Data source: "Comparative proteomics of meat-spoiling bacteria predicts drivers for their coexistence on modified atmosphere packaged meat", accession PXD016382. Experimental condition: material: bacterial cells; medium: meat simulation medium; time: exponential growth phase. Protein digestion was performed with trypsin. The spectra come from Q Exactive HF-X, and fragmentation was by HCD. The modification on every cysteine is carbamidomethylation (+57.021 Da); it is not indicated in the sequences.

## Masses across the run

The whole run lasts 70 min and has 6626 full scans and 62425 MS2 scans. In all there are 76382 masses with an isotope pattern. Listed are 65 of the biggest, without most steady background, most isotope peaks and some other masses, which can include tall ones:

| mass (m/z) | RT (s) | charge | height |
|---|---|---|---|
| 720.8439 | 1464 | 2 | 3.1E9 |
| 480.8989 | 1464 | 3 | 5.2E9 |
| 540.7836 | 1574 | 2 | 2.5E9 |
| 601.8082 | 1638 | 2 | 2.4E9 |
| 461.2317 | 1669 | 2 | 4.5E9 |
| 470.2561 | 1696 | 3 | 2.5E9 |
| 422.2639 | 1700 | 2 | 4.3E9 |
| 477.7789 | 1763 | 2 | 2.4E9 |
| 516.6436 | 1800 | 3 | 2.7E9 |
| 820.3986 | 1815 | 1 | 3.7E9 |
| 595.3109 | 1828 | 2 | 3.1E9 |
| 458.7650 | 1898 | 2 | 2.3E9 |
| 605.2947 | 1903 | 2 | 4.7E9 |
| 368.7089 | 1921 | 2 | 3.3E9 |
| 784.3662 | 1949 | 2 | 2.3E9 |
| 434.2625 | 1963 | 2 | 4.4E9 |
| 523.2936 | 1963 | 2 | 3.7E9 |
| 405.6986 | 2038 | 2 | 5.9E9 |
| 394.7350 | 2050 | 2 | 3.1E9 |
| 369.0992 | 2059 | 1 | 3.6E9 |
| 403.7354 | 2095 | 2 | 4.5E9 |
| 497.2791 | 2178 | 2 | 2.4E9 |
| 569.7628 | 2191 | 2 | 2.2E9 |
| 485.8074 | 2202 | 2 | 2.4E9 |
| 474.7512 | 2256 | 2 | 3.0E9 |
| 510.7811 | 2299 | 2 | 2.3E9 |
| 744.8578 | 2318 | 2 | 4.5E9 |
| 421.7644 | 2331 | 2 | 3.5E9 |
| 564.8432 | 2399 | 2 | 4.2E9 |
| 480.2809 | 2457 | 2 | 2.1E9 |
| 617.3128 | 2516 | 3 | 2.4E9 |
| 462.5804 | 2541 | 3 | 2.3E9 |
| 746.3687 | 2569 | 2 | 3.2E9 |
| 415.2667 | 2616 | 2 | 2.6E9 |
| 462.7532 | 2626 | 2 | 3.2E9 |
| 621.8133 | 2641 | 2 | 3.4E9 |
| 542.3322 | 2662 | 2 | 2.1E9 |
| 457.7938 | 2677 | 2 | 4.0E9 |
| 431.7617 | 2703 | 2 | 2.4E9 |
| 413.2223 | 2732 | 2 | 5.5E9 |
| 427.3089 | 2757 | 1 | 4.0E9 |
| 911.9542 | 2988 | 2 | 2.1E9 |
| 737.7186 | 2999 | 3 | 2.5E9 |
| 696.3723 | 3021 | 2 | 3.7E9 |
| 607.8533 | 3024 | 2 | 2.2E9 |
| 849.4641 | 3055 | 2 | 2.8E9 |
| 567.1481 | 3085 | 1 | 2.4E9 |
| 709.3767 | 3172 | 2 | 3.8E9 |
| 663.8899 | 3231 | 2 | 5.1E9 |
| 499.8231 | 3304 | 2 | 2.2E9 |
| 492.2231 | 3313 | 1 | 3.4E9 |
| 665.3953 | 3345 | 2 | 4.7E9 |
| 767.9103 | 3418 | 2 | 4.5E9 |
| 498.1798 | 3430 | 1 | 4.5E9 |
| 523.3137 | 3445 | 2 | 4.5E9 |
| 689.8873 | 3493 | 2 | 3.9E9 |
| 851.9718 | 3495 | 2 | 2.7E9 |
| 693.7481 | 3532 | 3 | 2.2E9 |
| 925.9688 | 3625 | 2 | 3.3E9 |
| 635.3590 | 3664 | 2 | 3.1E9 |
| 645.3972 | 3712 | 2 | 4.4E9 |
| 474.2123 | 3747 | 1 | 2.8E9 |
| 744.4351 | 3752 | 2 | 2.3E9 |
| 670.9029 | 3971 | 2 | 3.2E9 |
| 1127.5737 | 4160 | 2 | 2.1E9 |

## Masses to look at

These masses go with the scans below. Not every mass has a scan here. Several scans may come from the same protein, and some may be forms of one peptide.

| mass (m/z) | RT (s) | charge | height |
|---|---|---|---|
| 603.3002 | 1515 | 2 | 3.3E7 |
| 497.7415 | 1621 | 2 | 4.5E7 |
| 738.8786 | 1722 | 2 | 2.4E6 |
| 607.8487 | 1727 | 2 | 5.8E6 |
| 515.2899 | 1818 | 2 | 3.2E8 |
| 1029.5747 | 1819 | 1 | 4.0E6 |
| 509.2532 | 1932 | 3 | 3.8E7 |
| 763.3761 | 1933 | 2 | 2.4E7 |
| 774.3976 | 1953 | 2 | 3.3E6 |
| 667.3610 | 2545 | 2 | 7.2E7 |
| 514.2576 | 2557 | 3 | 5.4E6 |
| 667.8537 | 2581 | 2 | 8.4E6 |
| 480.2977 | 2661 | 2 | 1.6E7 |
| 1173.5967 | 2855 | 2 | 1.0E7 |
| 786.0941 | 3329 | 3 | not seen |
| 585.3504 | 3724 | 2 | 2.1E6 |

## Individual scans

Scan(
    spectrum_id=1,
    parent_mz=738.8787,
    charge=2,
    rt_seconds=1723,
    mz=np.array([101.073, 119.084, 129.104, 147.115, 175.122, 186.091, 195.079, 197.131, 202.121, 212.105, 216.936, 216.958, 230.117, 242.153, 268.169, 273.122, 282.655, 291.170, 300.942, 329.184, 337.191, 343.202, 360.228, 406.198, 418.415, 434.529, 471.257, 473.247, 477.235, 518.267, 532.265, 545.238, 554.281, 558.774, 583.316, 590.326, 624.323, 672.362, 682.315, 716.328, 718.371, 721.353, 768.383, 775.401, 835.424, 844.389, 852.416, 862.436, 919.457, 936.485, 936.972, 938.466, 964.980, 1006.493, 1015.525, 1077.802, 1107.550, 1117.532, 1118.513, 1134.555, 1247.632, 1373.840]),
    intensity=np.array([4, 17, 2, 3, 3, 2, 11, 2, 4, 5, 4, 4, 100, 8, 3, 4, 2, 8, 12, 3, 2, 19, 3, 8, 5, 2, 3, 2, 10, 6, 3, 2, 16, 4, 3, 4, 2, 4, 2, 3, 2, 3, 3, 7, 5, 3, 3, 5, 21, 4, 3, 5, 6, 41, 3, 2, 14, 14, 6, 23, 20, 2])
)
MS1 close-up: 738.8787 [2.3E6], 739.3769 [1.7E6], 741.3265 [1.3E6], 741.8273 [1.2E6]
Candidate sequences: {"TQIQSGSGQLADGSK": "secure"}
Source protein: YhgE/Pip domain-containing protein (RAK27_01965, A0AAW9K0X0)
Peak assignments: 101.073 = immonium Q | 129.104 = y1-H2O | 147.115 = y1 | 186.091 = int(GQ) | 202.121 = a2 | 212.105 = b2-H2O | 230.117 = b2 | 242.153 = int(QI) | 273.122 = int(QSG) | 291.170 = y3 | 329.184 = int(IQS) | 343.202 = b3 | 406.198 = y4 | 471.257 = b4 | 477.235 = y5 | 558.774 = y12-H2O^2 | 590.326 = y6 | 624.323 = y13^2 | 775.401 = y8 | 862.436 = y9 | 919.457 = y10 | 1006.493 = y11 | 1117.532 = y12-NH3 | 1134.555 = y12 | 1247.632 = y13

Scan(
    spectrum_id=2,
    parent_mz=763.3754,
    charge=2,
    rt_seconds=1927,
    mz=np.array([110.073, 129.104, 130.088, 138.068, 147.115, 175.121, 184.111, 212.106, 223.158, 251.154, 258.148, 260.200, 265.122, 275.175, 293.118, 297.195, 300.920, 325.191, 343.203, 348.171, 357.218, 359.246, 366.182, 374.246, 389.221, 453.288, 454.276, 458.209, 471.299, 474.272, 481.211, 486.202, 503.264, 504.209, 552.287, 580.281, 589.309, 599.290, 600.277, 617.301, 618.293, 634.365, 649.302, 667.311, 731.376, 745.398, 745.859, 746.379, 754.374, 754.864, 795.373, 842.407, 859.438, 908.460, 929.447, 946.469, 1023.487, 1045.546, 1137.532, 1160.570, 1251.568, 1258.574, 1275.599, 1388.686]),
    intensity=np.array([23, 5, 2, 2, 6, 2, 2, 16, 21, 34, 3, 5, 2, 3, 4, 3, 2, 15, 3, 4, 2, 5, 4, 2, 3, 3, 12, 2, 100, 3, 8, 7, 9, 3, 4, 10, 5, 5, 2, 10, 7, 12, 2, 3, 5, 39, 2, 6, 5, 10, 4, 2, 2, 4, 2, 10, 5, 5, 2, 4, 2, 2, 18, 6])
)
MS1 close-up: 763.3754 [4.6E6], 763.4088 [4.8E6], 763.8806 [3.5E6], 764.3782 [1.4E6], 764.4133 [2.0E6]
Candidate sequences: {"HLDDVSQLDNNQK": "secure"}
Source protein: YhgE/Pip domain-containing protein (RAK27_01965, A0AAW9K0X0)
Peak assignments: 110.073 = immonium H | 129.104 = y1-H2O | 130.088 = y1-NH3 | 147.115 = y1 | 223.158 = a2 | 251.154 = b2 | 258.148 = y2-NH3 | 275.175 = y2 | 348.171 = b3-H2O | 366.182 = b3 | 389.221 = y3 | 481.211 = b4 | 503.264 = y4 | 552.287 = a5 | 580.281 = b5 | 600.277 = y5-H2O | 618.293 = y5 | 649.302 = b6-H2O | 667.311 = b6 | 731.376 = y6 | 754.374 = p-H2O^2 | 754.864 = p-NH3^2 | 795.373 = b7 | 842.407 = y7-NH3 | 859.438 = y7 | 908.460 = b8 | 929.447 = y8-NH3 | 946.469 = y8 | 1023.487 = b9 | 1045.546 = y9 | 1137.532 = b10 | 1160.570 = y10 | 1251.568 = b11 | 1258.574 = y11-NH3 | 1275.599 = y11 | 1388.686 = y12

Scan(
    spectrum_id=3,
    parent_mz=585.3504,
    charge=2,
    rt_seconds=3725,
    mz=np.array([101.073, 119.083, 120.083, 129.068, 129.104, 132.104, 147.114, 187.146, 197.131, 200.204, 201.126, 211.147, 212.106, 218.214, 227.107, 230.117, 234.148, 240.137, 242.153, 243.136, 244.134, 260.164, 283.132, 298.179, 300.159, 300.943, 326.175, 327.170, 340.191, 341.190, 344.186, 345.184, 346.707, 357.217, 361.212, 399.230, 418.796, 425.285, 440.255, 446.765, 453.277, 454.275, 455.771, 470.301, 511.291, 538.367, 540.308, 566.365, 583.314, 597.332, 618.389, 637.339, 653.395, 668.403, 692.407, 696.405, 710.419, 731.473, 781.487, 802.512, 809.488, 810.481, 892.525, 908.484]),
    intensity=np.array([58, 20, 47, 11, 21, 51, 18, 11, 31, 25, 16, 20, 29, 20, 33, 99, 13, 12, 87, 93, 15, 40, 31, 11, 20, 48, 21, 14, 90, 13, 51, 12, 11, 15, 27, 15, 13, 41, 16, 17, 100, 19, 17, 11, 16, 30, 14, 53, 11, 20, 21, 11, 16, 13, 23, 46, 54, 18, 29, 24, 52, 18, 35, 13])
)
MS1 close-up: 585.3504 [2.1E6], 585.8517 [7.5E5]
Candidate sequences: {"LPELISGVTQL": "secure"}
Source protein: YhgE/Pip domain-containing protein (RAK27_01965, A0AAW9K0X0)
Peak assignments: 101.073 = immonium Q | 132.104 = y1 | 211.147 = b2 | 242.153 = y2-H2O | 243.136 = y2-NH3 | 244.134 = int(SGV) | 260.164 = y2 | 340.191 = b3 | 344.186 = y3-NH3 | 345.184 = int(SGVT) | 357.217 = int(ISGV) | 361.212 = y3 | 425.285 = a4 | 453.277 = b4 | 538.367 = a5 | 540.308 = int(PELIS) | 566.365 = b5 | 597.332 = int(PELISG) | 653.395 = b6 | 692.407 = b7-H2O | 710.419 = b7 | 781.487 = a8 | 809.488 = b8 | 892.525 = b9-H2O

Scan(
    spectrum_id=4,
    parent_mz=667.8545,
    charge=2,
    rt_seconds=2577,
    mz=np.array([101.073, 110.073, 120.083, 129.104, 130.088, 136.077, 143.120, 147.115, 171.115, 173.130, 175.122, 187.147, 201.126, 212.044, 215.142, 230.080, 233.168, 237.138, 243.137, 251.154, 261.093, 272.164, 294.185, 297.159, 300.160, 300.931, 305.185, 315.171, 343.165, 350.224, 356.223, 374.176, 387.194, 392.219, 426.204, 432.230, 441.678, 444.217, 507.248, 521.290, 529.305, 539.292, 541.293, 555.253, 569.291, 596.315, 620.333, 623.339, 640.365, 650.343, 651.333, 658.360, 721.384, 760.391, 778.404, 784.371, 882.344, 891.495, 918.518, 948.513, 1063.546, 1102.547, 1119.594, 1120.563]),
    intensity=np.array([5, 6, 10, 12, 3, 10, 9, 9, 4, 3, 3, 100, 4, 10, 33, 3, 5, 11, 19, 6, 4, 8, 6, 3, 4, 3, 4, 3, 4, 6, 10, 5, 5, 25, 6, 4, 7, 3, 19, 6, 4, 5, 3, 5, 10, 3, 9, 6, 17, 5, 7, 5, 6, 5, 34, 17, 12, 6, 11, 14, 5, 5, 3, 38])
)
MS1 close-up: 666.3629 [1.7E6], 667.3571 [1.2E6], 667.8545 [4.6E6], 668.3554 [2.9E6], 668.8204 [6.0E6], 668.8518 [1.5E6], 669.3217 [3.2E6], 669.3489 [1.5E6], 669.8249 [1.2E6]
Candidate sequences: {"TLGDGLGTLN[+0.9840]SGTK": "secure"}
Source protein: YhgE/Pip domain-containing protein (RAK27_01965, A0AAW9K0X0)
Peak assignments: 129.104 = y1-H2O | 130.088 = y1-NH3 | 143.120 = int(LG-CO) | 147.115 = y1 | 171.115 = int(LG) | 187.147 = a2 | 215.142 = b2 | 230.080 = int(GDG) | 272.164 = b3 | 305.185 = y3 | 343.165 = int(LGDG) | 387.194 = b4 | 392.219 = y4 | 426.204 = b5-H2O | 444.217 = b5 | 507.248 = y5 | 539.292 = b6-H2O | 596.315 = b7-H2O | 620.333 = y6 | 721.384 = y7 | 760.391 = y8-H2O | 778.404 = y8 | 891.495 = y9 | 948.513 = y10 | 1063.546 = y11 | 1102.547 = y12-H2O | 1120.563 = y12

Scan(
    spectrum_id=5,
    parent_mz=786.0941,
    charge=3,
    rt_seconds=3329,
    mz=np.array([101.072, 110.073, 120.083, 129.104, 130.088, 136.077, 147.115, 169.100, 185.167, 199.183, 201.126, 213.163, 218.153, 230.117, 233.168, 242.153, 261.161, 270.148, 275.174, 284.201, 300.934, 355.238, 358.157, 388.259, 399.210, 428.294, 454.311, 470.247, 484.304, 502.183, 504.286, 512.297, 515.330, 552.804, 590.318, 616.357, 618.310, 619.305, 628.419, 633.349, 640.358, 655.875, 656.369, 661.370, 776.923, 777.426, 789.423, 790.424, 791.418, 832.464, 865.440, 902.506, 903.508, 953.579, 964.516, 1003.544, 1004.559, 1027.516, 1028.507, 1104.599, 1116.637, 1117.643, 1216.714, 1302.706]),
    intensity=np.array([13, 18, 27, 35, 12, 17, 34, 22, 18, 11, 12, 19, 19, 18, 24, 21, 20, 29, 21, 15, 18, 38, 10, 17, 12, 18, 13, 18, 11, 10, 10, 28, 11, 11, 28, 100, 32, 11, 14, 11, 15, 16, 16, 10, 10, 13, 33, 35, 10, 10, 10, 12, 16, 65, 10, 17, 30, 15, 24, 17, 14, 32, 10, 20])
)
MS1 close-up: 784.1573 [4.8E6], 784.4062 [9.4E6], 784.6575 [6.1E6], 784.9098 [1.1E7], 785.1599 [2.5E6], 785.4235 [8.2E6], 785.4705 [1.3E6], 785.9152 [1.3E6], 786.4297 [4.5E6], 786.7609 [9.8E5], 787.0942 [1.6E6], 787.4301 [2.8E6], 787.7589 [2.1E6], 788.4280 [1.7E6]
Candidate sequences: {"LPELISGVTQLNDGSSQLAAGTGK": "uncertain"}
Source protein: YhgE/Pip domain-containing protein (RAK27_01965, A0AAW9K0X0), if the peptide is right
Peak assignments: 101.072 = immonium Q | 130.088 = y1-NH3 | 147.115 = y1 | 504.286 = y6 | 832.464 = y9

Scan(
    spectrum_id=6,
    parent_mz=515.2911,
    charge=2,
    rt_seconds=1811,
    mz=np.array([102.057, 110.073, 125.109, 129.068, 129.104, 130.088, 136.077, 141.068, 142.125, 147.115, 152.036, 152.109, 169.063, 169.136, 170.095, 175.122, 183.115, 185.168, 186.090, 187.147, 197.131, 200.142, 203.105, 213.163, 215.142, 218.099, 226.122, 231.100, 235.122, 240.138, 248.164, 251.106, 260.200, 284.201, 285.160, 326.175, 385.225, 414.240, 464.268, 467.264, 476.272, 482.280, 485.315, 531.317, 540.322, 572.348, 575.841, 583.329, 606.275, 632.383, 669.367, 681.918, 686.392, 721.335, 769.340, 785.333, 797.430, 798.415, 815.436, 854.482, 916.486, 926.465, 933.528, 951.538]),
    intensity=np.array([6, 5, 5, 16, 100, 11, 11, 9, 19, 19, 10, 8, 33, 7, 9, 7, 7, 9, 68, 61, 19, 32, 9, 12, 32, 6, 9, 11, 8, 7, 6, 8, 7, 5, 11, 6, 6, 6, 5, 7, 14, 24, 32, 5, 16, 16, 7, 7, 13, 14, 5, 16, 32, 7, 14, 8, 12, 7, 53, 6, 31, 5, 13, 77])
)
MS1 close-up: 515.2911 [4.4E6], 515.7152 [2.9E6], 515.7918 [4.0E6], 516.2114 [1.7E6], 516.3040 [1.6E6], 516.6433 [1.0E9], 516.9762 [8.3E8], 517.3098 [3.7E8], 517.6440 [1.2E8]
Candidate sequences: {"LTENSPQLK": "secure"}
Source protein: YhgE/Pip domain-containing protein (RAK27_01965, A0AAW9K0X0)
Peak assignments: 102.057 = immonium E | 129.104 = y1-H2O | 130.088 = y1-NH3 | 147.115 = y1 | 187.147 = a2 | 197.131 = b2-H2O | 215.142 = b2 | 260.200 = y2 | 326.175 = b3-H2O | 485.315 = y4 | 572.348 = y5 | 669.367 = y6-NH3 | 686.392 = y6 | 797.430 = y7-H2O | 798.415 = y7-NH3 | 815.436 = y7 | 916.486 = y8

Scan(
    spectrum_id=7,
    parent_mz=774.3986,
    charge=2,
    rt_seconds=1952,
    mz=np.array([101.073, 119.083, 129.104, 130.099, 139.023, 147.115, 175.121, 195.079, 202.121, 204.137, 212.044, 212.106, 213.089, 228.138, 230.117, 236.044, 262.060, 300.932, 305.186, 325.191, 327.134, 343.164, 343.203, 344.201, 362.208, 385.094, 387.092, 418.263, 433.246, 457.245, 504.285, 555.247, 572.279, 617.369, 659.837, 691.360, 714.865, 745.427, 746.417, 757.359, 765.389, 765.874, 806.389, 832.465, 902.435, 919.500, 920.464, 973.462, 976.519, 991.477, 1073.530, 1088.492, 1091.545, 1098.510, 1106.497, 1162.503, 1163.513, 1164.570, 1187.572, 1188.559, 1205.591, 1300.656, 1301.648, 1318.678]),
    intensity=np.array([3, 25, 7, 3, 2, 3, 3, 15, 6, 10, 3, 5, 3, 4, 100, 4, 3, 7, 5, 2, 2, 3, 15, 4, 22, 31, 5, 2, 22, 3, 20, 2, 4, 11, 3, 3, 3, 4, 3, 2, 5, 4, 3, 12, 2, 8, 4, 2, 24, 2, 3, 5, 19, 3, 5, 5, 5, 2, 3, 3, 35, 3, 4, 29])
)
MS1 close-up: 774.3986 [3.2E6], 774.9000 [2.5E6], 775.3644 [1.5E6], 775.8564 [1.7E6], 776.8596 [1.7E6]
Candidate sequences: {"TQLNDGSSQLAAGTGK": "secure"}
Source protein: YhgE/Pip domain-containing protein (RAK27_01965, A0AAW9K0X0)
Peak assignments: 101.073 = immonium Q | 129.104 = y1-H2O | 147.115 = y1 | 202.121 = a2 | 204.137 = y2 | 212.106 = b2-H2O | 213.089 = b2-NH3 | 228.138 = int(LN) | 230.117 = b2 | 305.186 = y3 | 325.191 = b3-H2O | 343.164 = int(LND) | 343.203 = b3 | 344.201 = y4-H2O | 362.208 = y4 | 433.246 = y5 | 457.245 = b4 | 504.285 = y6 | 555.247 = b5-NH3 | 572.279 = b5 | 617.369 = y7 | 659.837 = y14^2 | 714.865 = y15-H2O^2 | 745.427 = y8 | 765.389 = p-H2O^2 | 832.465 = y9 | 919.500 = y10 | 976.519 = y11 | 1073.530 = y12-H2O | 1091.545 = y12 | 1098.510 = b11-NH3 | 1187.572 = y13-H2O | 1188.559 = y13-NH3 | 1205.591 = y13 | 1300.656 = y14-H2O | 1301.648 = y14-NH3 | 1318.678 = y14

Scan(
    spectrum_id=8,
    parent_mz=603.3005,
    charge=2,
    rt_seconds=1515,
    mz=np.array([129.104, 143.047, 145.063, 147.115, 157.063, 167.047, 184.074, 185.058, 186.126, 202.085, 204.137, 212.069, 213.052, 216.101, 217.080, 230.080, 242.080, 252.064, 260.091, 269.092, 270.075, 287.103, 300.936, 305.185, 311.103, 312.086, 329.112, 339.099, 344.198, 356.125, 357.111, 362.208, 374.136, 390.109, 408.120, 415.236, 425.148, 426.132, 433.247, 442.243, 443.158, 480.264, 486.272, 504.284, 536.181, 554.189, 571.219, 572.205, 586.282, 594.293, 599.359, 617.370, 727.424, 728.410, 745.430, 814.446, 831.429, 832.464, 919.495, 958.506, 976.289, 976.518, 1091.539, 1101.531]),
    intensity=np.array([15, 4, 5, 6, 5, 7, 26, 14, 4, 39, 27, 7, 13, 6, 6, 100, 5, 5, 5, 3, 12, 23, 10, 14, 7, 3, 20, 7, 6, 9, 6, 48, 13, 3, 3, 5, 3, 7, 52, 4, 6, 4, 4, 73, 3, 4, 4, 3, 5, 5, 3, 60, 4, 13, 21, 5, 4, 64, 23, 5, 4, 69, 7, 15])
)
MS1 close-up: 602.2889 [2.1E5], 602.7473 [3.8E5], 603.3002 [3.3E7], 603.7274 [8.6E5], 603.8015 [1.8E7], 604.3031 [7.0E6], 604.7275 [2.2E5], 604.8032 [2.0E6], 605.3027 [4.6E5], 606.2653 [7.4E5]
Relative to scan 7, the neutral mass is about 342.20 Da lighter. The peaks in common include that scan's y5, y6, y7, y8, y9, y10, y11 and y12. Shifted by that mass: scan 7's b5 to 230.080 (b2 here).
Candidate sequences: {"NDGSSQLAAGTGK": "secure"}
Source protein: YhgE/Pip domain-containing protein (RAK27_01965, A0AAW9K0X0)
Peak assignments: 129.104 = y1-H2O | 145.063 = int(GS) | 147.115 = y1 | 186.126 = y2-H2O | 202.085 = a2 | 204.137 = y2 | 212.069 = b2-H2O | 213.052 = b2-NH3 | 216.101 = int(SQ) | 230.080 = b2 | 242.080 = int(DGS-H2O) | 260.091 = int(DGS) | 269.092 = b3-H2O | 270.075 = b3-NH3 | 287.103 = b3 | 305.185 = y3 | 344.198 = y4-H2O | 356.125 = b4-H2O | 357.111 = b4-NH3 | 362.208 = y4 | 374.136 = b4 | 415.236 = y5-H2O | 433.247 = y5 | 443.158 = b5-H2O | 486.272 = y6-H2O | 504.284 = y6 | 571.219 = b6-H2O | 572.205 = b6-NH3 | 594.293 = p-H2O^2 | 599.359 = y7-H2O | 617.370 = y7 | 727.424 = y8-H2O | 728.410 = y8-NH3 | 745.430 = y8 | 814.446 = y9-H2O | 832.464 = y9 | 919.495 = y10 | 958.506 = y11-H2O | 976.518 = y11 | 1091.539 = y12

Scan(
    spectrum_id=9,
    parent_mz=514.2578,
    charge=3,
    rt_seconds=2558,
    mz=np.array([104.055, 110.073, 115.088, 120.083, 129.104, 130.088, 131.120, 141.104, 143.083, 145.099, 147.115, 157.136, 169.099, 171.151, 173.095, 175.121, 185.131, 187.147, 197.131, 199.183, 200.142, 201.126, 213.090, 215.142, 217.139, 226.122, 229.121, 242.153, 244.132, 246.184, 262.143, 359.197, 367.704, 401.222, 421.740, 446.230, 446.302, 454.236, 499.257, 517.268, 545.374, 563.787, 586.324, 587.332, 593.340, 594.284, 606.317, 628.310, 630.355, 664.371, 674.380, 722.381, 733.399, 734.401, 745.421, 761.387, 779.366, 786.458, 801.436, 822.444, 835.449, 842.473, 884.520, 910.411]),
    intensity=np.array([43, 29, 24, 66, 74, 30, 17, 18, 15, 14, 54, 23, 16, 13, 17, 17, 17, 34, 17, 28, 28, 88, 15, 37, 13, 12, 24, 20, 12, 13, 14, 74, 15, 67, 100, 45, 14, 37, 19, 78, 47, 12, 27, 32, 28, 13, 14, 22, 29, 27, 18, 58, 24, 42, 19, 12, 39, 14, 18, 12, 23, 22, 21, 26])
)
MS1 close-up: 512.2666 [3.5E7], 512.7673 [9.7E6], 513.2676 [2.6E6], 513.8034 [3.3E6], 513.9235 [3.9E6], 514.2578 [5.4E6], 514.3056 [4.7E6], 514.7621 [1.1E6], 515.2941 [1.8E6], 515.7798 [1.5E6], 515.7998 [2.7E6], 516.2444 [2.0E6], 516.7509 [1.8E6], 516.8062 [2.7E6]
Candidate sequences: {"ATDKTFDMLASPDK isolated at M+1": "secure"}
Source protein: YhgE/Pip domain-containing protein (RAK27_01965, A0AAW9K0X0)
Peak assignments: 104.055 = immonium M | 120.083 = immonium F | 129.104 = y1-H2O | 130.088 = y1-NH3 | 145.099 = a2 | 147.115 = y1 | 173.095 = b2 | 244.132 = y2-H2O | 262.143 = y2 | 359.197 = y3 | 446.230 = y4 | 499.257 = b5-H2O | 517.268 = b5 | 630.355 = y6 | 779.366 = b7 | 910.411 = b8

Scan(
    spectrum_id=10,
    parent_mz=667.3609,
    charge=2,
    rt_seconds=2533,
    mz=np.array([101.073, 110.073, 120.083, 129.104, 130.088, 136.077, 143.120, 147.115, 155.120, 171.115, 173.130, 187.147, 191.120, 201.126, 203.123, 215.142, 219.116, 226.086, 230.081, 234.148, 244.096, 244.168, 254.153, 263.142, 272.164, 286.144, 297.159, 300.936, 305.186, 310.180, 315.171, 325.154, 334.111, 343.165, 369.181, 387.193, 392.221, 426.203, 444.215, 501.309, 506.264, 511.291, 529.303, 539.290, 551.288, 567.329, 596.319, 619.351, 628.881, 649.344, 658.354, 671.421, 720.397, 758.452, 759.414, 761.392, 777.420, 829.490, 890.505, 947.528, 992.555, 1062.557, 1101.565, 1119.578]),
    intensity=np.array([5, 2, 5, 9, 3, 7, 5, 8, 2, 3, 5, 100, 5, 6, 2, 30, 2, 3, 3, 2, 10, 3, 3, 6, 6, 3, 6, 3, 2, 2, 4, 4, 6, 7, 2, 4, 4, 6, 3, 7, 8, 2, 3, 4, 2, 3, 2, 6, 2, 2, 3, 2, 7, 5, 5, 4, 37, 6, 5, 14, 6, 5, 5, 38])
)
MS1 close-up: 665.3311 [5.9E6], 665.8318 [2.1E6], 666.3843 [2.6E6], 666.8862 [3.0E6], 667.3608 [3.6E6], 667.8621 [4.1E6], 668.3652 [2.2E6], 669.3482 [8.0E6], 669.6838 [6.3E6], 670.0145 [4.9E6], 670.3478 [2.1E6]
Against scan 4, this peptide measures about 0.99 Da lighter. The peaks in common include that scan's b2, b3, b4, b5, y1, y3 and y4. Shifted by that mass: that scan's y5 to 506.264, y6 to 619.351, y7 to 720.397, y8 to 777.420, y9 to 890.505.
Candidate sequences: {"TLGDGLGTLNSGTK": "secure"}
Source protein: YhgE/Pip domain-containing protein (RAK27_01965, A0AAW9K0X0)
Peak assignments: 129.104 = y1-H2O | 130.088 = y1-NH3 | 143.120 = int(LG-CO) | 147.115 = y1 | 171.115 = int(LG) | 187.147 = a2 | 215.142 = b2 | 230.081 = int(GDG) | 244.168 = a3 | 254.153 = b3-H2O | 272.164 = b3 | 286.144 = int(LGD) | 297.159 = int(LNS-H2O) | 305.186 = y3 | 315.171 = int(LNS) | 343.165 = int(LGDG) | 369.181 = b4-H2O | 387.193 = b4 | 392.221 = y4 | 426.203 = b5-H2O | 444.215 = b5 | 506.264 = y5 | 539.290 = b6-H2O | 551.288 = y12-H2O^2 | 619.351 = y6 | 658.354 = p-H2O^2 | 720.397 = y7 | 759.414 = y8-H2O | 777.420 = y8 | 890.505 = y9 | 947.528 = y10 | 1062.557 = y11 | 1101.565 = y12-H2O | 1119.578 = y12

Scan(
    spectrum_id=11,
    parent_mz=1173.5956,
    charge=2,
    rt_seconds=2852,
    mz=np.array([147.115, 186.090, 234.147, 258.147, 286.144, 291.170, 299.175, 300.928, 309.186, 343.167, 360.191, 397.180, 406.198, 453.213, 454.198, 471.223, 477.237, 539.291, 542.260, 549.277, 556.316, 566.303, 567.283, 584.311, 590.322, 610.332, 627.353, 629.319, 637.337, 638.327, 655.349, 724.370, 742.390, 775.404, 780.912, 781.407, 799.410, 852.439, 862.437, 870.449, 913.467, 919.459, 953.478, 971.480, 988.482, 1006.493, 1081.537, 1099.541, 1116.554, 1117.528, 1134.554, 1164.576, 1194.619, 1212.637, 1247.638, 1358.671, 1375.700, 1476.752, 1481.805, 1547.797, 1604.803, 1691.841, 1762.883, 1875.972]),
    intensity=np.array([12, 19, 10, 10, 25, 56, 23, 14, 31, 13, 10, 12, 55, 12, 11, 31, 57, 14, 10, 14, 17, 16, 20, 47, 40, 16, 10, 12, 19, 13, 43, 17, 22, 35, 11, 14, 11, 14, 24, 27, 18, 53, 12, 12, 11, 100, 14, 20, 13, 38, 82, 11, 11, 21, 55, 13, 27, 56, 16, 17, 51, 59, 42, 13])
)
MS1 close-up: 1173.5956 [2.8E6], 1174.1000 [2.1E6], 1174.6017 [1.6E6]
Relative to scan 1, this peptide measures about 869.43 Da heavier. Recurring here: that scan's y5, y6, y8, y9, y10, y11, y12 and y13. Moved by the same mass: scan 1's b3 to 1212.637 (b13 here).
Candidate sequences: {"DGIGQLASGATQIQSGSGQLADGSK": "secure"}
Source protein: YhgE/Pip domain-containing protein (RAK27_01965, A0AAW9K0X0)
Peak assignments: 147.115 = y1 | 186.090 = int(GQ) | 234.147 = y2 | 258.147 = a3 | 286.144 = b3 | 291.170 = y3 | 299.175 = int(IGQ) | 343.167 = b4 | 406.198 = y4 | 453.213 = b5-H2O | 454.198 = b5-NH3 | 471.223 = b5 | 477.237 = y5 | 556.316 = a6 | 566.303 = b6-H2O | 567.283 = b6-NH3 | 584.311 = b6 | 590.322 = y6 | 627.353 = a7 | 637.337 = b7-H2O | 638.327 = b7-NH3 | 655.349 = b7 | 724.370 = b8-H2O | 775.404 = y8 | 799.410 = b9 | 852.439 = b10-H2O | 862.437 = y9 | 870.449 = b10 | 919.459 = y10 | 953.478 = b11-H2O | 988.482 = y11-H2O | 1006.493 = y11 | 1081.537 = b12-H2O | 1117.528 = y12-NH3 | 1134.554 = y12 | 1194.619 = b13-H2O | 1212.637 = b13 | 1247.638 = y13 | 1358.671 = y14-NH3 | 1375.700 = y14 | 1476.752 = y15 | 1547.797 = y16 | 1604.803 = y17 | 1691.841 = y18 | 1762.883 = y19 | 1875.972 = y20

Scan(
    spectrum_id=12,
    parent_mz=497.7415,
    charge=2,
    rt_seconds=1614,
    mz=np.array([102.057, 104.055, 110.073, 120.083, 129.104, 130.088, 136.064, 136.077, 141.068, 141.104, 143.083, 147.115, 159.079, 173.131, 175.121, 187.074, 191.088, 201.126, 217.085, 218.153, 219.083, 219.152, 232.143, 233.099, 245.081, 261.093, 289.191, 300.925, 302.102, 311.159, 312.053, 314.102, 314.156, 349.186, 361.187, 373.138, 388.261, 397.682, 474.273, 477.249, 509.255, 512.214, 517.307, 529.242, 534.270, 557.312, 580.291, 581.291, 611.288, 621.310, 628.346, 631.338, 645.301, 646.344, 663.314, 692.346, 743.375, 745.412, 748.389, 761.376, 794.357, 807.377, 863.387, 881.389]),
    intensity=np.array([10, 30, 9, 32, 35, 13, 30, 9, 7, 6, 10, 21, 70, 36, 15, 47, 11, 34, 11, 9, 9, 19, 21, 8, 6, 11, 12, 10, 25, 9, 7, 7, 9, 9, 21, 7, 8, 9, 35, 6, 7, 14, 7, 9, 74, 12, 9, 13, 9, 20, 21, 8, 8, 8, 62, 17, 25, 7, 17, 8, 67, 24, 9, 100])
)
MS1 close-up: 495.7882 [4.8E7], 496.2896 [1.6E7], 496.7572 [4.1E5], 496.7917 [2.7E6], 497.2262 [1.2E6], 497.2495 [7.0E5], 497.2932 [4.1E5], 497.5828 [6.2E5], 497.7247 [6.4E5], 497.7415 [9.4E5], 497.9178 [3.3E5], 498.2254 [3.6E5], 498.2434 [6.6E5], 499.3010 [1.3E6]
Candidate sequences: {"ISMEGQSSR": "secure"}
Source protein: YhgE/Pip domain-containing protein (RAK27_01965, A0AAW9K0X0)
Peak assignments: 102.057 = immonium E | 104.055 = immonium M | 173.131 = a2 | 175.121 = y1 | 201.126 = b2 | 314.156 = b3-H2O | 349.186 = y3 | 397.682 = y7^2 | 477.249 = y4 | 534.270 = y5 | 645.301 = y6-H2O | 663.314 = y6 | 794.357 = y7 | 881.389 = y8

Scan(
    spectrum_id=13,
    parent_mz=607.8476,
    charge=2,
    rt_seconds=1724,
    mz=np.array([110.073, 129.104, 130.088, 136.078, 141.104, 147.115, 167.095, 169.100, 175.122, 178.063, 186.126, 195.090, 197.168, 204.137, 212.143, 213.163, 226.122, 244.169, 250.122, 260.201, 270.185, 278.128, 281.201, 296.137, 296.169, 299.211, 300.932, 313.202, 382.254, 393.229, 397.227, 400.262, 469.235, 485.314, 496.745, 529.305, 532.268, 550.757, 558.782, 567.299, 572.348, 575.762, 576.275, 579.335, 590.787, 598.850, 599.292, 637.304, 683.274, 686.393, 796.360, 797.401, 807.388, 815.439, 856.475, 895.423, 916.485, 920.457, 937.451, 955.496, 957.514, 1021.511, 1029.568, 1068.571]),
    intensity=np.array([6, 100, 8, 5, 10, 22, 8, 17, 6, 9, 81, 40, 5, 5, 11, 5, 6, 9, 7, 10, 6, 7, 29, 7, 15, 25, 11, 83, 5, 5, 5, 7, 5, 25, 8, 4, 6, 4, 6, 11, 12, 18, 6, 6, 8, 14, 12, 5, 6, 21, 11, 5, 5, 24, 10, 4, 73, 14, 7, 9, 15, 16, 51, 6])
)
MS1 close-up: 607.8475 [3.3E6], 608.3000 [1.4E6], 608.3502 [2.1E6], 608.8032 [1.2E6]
Against scan 6, this peptide measures about 185.11 Da heavier. The peaks in common include scan 6's y1, y2, y4, y5, y6, y7 and y8. Moved by the same mass: scan 6's b2 to 400.262 (b4 here).
Candidate sequences: {"GKLTENSPQLK": "secure"}
Source protein: YhgE/Pip domain-containing protein (RAK27_01965, A0AAW9K0X0)
Peak assignments: 129.104 = y1-H2O | 130.088 = y1-NH3 | 147.115 = y1 | 169.100 = b2-NH3 | 186.126 = b2 | 226.122 = int(PQ) | 260.201 = y2 | 281.201 = b3-H2O | 299.211 = b3 | 382.254 = b4-H2O | 400.262 = b4 | 485.314 = y4 | 529.305 = b5 | 572.348 = y5 | 579.335 = y10^2 | 598.850 = p-H2O^2 | 686.393 = y6 | 815.439 = y7 | 916.485 = y8 | 955.496 = b9 | 1029.568 = y9 | 1068.571 = b10

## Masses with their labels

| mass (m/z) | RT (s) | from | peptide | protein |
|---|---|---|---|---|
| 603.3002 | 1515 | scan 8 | NDGSSQLAAGTGK | YhgE/Pip domain-containing protein (A0AAW9K0X0) |
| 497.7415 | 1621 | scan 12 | ISMEGQSSR | YhgE/Pip domain-containing protein (A0AAW9K0X0) |
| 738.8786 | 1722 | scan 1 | TQIQSGSGQLADGSK | YhgE/Pip domain-containing protein (A0AAW9K0X0) |
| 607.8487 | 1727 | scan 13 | GKLTENSPQLK | YhgE/Pip domain-containing protein (A0AAW9K0X0) |
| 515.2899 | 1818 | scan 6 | LTENSPQLK | YhgE/Pip domain-containing protein (A0AAW9K0X0) |
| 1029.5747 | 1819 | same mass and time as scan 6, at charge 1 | LTENSPQLK | YhgE/Pip domain-containing protein (A0AAW9K0X0) |
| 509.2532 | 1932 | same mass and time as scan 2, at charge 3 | HLDDVSQLDNNQK | YhgE/Pip domain-containing protein (A0AAW9K0X0) |
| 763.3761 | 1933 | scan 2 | HLDDVSQLDNNQK | YhgE/Pip domain-containing protein (A0AAW9K0X0) |
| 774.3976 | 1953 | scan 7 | TQLNDGSSQLAAGTGK | YhgE/Pip domain-containing protein (A0AAW9K0X0) |
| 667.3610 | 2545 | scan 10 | TLGDGLGTLNSGTK | YhgE/Pip domain-containing protein (A0AAW9K0X0) |
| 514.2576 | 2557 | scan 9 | ATDKTFDMLASPDK isolated at M+1 | YhgE/Pip domain-containing protein (A0AAW9K0X0) |
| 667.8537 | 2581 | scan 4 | TLGDGLGTLN[+0.9840]SGTK | YhgE/Pip domain-containing protein (A0AAW9K0X0) |
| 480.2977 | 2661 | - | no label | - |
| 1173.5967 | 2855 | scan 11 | DGIGQLASGATQIQSGSGQLADGSK | YhgE/Pip domain-containing protein (A0AAW9K0X0) |
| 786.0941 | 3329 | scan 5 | LPELISGVTQLNDGSSQLAAGTGK (uncertain) | YhgE/Pip domain-containing protein (A0AAW9K0X0), if the peptide is right |
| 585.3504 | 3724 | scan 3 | LPELISGVTQL | YhgE/Pip domain-containing protein (A0AAW9K0X0) |

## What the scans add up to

- Scans 1, 2, 3, 4, 6, 7, 8, 9, 10, 11, 12 and 13: 11 peptides of YhgE/Pip domain-containing protein (RAK27_01965, A0AAW9K0X0). These scans cover residues 523-594, 612-625, 666-674 and 824-836 of its 842 residues. Scan 5 may belong here too.